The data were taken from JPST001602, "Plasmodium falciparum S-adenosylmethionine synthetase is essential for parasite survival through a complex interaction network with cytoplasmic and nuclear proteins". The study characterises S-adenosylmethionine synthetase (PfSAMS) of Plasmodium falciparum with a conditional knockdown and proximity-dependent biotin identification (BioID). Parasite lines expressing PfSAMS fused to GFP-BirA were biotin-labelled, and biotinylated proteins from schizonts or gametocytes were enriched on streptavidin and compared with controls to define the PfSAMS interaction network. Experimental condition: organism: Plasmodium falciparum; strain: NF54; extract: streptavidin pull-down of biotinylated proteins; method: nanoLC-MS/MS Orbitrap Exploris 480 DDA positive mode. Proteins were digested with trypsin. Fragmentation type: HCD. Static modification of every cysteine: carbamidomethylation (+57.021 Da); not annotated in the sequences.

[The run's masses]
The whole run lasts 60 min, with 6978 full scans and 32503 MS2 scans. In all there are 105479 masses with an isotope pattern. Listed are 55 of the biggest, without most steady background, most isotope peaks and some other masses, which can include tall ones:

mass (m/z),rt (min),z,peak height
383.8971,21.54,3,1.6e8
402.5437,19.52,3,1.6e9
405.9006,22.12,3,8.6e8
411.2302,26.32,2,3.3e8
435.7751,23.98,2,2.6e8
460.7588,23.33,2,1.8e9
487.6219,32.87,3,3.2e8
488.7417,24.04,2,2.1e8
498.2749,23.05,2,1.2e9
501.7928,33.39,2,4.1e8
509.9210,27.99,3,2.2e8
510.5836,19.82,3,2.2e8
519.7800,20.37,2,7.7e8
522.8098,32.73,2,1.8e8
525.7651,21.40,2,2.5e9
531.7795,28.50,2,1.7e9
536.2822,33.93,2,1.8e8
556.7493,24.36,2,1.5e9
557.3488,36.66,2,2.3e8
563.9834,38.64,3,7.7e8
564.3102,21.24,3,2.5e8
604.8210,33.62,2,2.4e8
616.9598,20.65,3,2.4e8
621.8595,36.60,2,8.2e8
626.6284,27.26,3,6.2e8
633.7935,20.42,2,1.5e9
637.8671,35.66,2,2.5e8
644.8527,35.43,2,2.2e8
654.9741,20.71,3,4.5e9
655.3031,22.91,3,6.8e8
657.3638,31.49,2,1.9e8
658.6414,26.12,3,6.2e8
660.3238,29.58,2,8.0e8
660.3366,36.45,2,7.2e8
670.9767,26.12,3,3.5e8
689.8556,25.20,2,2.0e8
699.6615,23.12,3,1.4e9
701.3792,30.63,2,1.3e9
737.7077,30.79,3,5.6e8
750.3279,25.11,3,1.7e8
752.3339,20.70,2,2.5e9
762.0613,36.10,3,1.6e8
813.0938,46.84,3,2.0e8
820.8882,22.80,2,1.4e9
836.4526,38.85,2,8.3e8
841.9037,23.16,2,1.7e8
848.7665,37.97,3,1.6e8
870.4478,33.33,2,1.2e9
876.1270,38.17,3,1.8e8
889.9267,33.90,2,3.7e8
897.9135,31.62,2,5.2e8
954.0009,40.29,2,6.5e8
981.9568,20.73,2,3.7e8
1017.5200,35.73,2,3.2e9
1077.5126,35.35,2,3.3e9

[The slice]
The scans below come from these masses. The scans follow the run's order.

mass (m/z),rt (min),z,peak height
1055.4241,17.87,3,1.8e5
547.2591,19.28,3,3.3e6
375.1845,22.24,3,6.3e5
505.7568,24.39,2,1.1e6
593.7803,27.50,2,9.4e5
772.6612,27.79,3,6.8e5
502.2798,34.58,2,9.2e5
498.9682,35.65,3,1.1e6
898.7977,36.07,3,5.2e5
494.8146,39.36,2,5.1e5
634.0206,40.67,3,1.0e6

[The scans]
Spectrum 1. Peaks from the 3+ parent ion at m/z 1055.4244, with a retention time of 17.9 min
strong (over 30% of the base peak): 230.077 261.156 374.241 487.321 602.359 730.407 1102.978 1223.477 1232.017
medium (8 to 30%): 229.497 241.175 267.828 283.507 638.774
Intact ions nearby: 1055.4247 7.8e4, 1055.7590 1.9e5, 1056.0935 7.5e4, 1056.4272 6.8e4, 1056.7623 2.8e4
Fragment assignments: 261.156 y(2); 230.077 b(2); 1232.017 y(20)^2; 1102.978 y(18)^2; 374.241 y(3); 487.321 y(4); 602.359 y(5); 730.407 y(6)
Possible sequences:
- NDNDNEEENDNEEDQEEDEKQDIINK: strong

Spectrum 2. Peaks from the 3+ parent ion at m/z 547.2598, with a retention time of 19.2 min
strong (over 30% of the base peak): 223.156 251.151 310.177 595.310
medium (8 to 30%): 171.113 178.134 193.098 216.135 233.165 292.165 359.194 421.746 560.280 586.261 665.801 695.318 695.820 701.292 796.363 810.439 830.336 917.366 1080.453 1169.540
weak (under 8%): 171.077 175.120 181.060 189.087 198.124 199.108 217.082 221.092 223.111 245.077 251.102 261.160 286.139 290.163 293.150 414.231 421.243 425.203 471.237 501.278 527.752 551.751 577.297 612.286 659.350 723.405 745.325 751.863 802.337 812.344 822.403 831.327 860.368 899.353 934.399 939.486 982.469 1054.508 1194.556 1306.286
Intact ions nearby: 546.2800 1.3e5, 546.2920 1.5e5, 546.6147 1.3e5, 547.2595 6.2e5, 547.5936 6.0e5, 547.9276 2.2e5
Fragment assignments: 223.156 a(2); 310.177 y(2); 251.151 b(2); 595.310 y(5); 193.098 GY-CO internal; 701.292 b(6); 830.336 b(7); 216.135 SK internal; 810.439 y(7); 665.801 b(12)^2; 586.261 b(5); 695.820 y(12)^2+i; 1169.540 y(10); 292.165 y(2)-H2O; 917.366 b(8); 695.318 y(12)^2; 171.113 IG internal; 899.353 b(8)-H2O; 939.486 y(8); 425.203 y(3); 189.087 ES-CO internal; 471.237 b(4); 286.139 GLD internal; 1054.508 y(9); 723.405 y(6); 577.297 y(5)-H2O; 221.092 GY internal; 245.077 DE internal; 290.163 b(3)-H2O; 217.082 ES internal; 751.863 y(13)^2; 551.751 b(10)^2; 198.124 SK-H2O internal; 802.337 a(7); 293.150 y(2)-NH3
Possible sequences:
- HIGYDDESKGLDYK: very strong

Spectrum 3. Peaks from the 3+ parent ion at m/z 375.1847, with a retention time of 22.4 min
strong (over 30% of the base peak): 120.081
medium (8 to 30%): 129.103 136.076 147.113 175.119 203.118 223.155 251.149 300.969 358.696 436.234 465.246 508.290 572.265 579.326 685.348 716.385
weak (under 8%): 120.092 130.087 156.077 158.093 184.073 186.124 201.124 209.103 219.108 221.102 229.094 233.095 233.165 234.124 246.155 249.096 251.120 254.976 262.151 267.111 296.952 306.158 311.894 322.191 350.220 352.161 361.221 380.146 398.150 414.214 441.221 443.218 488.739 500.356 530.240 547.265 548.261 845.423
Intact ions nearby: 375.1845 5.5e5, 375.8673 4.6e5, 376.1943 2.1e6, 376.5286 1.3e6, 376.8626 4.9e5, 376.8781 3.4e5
Fragment assignments: 120.081 Imm-F; 579.326 y(5); 175.119 y(1); 358.696 y(6)^2; 508.290 y(4); 716.385 y(6); 267.111 EH internal; 361.221 y(3); 158.093 y(1)-NH3; 398.150 MEH internal; 414.214 y(7)-H2O^2; 262.151 y(2); 251.120 a(2); 845.423 y(7); 209.103 HA internal; 488.739 y(8)^2
Possible sequences:
- FMEHAFVSR: very strong

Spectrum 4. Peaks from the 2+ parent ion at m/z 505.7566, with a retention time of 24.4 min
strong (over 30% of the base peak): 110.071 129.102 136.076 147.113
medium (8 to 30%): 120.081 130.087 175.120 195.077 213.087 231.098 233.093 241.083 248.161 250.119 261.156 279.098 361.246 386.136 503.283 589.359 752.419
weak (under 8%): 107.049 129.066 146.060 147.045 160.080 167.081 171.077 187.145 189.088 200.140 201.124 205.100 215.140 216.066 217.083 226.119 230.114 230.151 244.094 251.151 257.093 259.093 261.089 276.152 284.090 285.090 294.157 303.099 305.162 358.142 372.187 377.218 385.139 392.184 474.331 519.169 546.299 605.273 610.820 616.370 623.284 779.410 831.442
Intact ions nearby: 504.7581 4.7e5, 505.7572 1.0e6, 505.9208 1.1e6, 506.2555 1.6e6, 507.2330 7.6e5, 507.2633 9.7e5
Fragment assignments: 136.076 Imm-Y; 129.102 y(1)-H2O; 147.113 y(1); 248.161 y(2); 589.359 y(5); 130.087 y(1)-NH3; 752.419 y(6); 361.246 y(3); 231.098 a(2); 241.083 b(2)-H2O; 519.169 b(4)-H2O; 259.093 b(2); 474.331 y(4); 392.184 YDI internal; 230.151 y(2)-H2O
Possible sequences:
- EEYDILTK: very strong

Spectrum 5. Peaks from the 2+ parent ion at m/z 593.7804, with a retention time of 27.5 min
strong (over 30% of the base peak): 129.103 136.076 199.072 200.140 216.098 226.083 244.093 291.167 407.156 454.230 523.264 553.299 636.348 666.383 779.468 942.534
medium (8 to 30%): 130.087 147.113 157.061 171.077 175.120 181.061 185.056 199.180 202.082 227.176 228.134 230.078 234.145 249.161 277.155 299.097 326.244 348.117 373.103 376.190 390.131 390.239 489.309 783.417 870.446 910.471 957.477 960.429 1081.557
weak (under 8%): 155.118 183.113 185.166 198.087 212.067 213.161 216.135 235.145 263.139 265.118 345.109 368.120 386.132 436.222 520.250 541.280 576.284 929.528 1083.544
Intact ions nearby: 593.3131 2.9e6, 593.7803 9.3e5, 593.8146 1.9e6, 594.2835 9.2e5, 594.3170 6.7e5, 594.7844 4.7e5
Fragment assignments: 636.348 y(5); 523.264 y(4); 783.417 y(6); 230.078 b(2); 870.446 y(7); 957.477 y(8); 376.190 y(3); 202.082 a(2); 175.120 y(1); 299.097 b(3)-H2O; 212.067 b(2)-H2O; 386.132 b(4)-H2O
Possible sequences:
- DNSSFIFSNR: strong
Another precursor seems to contribute: NEYLIVYGSK (2+, m/z 593.31): 147.113 y(1); 234.145 y(2); 244.093 b(2); 291.167 y(3); 407.156 b(3); 454.230 y(4); 553.299 y(5); 666.383 y(6); 779.468 y(7); 942.534 y(8)

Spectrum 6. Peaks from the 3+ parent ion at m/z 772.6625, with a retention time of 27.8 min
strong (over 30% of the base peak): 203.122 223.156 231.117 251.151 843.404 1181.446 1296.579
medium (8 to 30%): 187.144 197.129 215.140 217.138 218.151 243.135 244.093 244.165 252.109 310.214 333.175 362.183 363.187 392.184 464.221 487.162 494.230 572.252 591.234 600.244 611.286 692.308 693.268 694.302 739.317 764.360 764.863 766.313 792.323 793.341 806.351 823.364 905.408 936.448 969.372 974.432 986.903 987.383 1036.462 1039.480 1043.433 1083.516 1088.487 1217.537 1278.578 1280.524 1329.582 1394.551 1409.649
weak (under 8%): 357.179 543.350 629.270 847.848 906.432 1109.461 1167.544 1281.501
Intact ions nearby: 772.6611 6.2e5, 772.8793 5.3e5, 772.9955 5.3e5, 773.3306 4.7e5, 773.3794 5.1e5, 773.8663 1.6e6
Fragment assignments: 203.122 a(2); 1181.446 y(10); 231.117 b(2); 363.187 y(3); 1043.433 y(17)^2; 1329.582 b(11)-H2O; 1394.551 y(12); 766.313 y(13)^2; 969.372 y(8); 1280.524 y(11); 739.317 y(6); 494.230 y(4); 392.184 IYD internal; 591.234 y(10)^2; 1036.462 b(8); 986.903 y(16)^2; 847.848 y(14)^2
Possible sequences:
- VMIYDYHNVPDDDNMMSEK: very strong

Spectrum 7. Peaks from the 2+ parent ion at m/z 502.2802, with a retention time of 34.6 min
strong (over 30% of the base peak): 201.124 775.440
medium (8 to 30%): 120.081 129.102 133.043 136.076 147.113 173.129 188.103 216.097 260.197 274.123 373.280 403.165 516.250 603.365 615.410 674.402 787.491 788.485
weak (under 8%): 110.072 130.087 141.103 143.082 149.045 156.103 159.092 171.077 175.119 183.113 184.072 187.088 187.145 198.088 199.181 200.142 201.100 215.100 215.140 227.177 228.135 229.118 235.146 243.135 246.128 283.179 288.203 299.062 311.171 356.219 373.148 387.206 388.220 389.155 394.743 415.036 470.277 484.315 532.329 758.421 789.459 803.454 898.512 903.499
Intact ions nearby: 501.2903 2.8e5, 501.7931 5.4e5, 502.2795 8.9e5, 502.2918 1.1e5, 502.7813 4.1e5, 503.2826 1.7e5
Fragment assignments: 201.124 a(2); 775.440 y(6); 403.165 CLE internal; 147.113 y(1); 129.102 y(1)-H2O; 133.043 Imm-C(cam); 615.410 y(5); 260.197 y(2); 516.250 ICLE internal; 373.280 y(3); 130.087 y(1)-NH3; 229.118 b(2); 356.219 LEL internal; 388.220 y(6)^2; 484.315 y(4)-H2O; 758.421 y(6)-NH3; 389.155 b(3); 387.206 ICL internal
Possible sequences:
- DICLELLK: very strong

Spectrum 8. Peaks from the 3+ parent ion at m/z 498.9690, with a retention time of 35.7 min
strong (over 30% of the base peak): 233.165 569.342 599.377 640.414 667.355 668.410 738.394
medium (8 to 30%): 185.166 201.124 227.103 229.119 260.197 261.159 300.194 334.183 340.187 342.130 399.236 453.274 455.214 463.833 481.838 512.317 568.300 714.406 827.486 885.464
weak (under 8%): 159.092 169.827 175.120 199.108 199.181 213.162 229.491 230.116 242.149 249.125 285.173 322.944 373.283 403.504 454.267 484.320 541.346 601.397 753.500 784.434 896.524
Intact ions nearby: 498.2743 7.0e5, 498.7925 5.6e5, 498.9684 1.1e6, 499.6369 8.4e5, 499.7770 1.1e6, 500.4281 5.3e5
Fragment assignments: 569.342 b(5); 668.410 b(6); 599.377 y(5); 640.414 a(6); 340.187 PEI internal; 714.406 y(6); 827.486 y(7); 300.194 y(5)^2; 227.103 PE internal; 342.130 DPE internal; 399.236 b(3); 260.197 y(2); 229.119 LD internal; 455.214 LDPE internal; 185.166 VL-CO internal; 512.317 b(4); 201.124 LD-CO internal; 453.274 PEII internal; 199.108 PE-CO internal; 896.524 b(8); 373.283 y(3); 541.346 a(5); 213.162 VL internal; 285.173 b(5)^2; 484.320 y(4)-H2O
Possible sequences:
- RLELGVLDPEIIK: very strong

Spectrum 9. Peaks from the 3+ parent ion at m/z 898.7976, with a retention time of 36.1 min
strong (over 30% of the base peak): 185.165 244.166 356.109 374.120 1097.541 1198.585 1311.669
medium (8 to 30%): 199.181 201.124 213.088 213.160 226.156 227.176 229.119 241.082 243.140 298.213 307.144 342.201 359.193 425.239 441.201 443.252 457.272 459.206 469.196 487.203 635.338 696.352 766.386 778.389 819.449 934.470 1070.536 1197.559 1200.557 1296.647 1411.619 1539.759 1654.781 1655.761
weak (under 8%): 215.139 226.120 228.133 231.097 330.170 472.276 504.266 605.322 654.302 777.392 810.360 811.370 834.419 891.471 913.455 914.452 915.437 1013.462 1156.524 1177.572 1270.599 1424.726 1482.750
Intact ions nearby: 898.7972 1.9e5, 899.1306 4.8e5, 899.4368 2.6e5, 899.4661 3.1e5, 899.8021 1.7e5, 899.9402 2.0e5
Fragment assignments: 244.166 y(2); 185.165 a(2); 213.160 b(2); 1654.781 y(14); 766.386 y(6); 635.338 y(5); 359.193 y(3); 425.239 b(4)-H2O; 342.201 b(3); 443.252 b(4); 226.156 y(2)-H2O; 914.452 y(7)+i; 913.455 y(7); 1270.599 y(10); 1156.524 y(9); 228.133 y(4)-NH3^2; 472.276 y(4); 891.471 b(16)^2
Possible sequences:
- LVETLLENKPSSLNDQFMYIDPK: very strong
Another precursor seems to contribute: EEDILTYDLTTDLEK (2+, m/z 899.44): 374.120 b(3); 487.203 b(4); 504.266 y(4); 819.449 y(7); 934.470 y(8); 1097.541 y(9); 1198.585 y(10); 1311.669 y(11)

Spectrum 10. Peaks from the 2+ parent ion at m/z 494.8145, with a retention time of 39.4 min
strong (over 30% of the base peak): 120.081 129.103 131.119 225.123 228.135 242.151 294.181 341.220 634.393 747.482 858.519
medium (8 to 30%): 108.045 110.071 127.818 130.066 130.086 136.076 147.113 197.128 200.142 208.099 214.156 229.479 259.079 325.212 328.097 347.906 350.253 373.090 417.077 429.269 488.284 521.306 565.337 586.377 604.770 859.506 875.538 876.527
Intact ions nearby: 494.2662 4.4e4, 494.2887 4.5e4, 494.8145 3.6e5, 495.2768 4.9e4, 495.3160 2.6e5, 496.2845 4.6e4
Fragment assignments: 747.482 y(6); 242.151 b(2); 341.220 ILN internal; 120.081 Imm-F; 858.519 y(7)-NH3; 294.181 y(2); 634.393 y(5); 129.103 y(1)-H2O; 225.123 b(2)-NH3; 228.135 LN internal; 147.113 y(1); 875.538 y(7); 521.306 y(4); 565.337 b(5)-NH3; 130.086 y(1)-NH3; 214.156 a(2); 488.284 LNLF internal
Possible sequences:
- IQILNLFK: very strong

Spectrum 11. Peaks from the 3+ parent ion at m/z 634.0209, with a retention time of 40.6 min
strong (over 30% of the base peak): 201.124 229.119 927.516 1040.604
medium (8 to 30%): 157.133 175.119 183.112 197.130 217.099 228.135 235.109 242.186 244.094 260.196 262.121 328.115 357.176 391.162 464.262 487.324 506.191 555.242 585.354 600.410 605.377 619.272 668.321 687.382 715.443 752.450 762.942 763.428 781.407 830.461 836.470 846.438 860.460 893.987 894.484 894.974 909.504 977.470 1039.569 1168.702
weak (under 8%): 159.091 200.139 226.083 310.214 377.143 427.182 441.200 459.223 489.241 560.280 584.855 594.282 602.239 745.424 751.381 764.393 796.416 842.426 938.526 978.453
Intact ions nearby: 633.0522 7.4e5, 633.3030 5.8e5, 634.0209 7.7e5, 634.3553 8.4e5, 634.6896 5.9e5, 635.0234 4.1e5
Fragment assignments: 927.516 y(8); 201.124 a(2); 229.119 b(2); 1040.604 y(9); 244.094 NE internal; 1168.702 y(10); 391.162 FNE internal; 464.262 y(8)^2; 260.196 y(2); 262.121 FN internal; 836.470 y(14)^2; 894.484 y(15)^2+i; 506.191 DFNE internal; 555.242 PDDIN internal; 242.186 y(2)-H2O; 600.410 y(5); 228.135 IN internal; 487.324 y(4); 830.461 y(7); 715.443 y(6); 860.460 b(7); 619.272 b(5); 893.987 y(15)^2; 357.176 NEI internal; 328.115 PDD internal; 762.942 y(13)^2; 909.504 y(8)-H2O; 585.354 y(10)^2+i; 200.139 IN-CO internal; 764.393 b(13)^2; 602.239 b(5)-NH3; 441.200 LPDD internal; 226.083 NE-H2O internal; 584.855 y(10)^2
Possible sequences:
- LDFNEIKLPDDINILK: very strong

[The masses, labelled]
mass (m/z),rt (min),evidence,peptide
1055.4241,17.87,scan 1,NDNDNEEENDNEEDQEEDEKQDIINK
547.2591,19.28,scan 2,HIGYDDESKGLDYK
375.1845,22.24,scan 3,FMEHAFVSR
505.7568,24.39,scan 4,EEYDILTK
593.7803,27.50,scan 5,DNSSFIFSNR
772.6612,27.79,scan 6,VMIYDYHNVPDDDNMMSEK
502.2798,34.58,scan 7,DICLELLK
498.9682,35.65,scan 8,RLELGVLDPEIIK
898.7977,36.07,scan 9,LVETLLENKPSSLNDQFMYIDPK
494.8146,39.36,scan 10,IQILNLFK
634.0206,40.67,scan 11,LDFNEIKLPDDINILK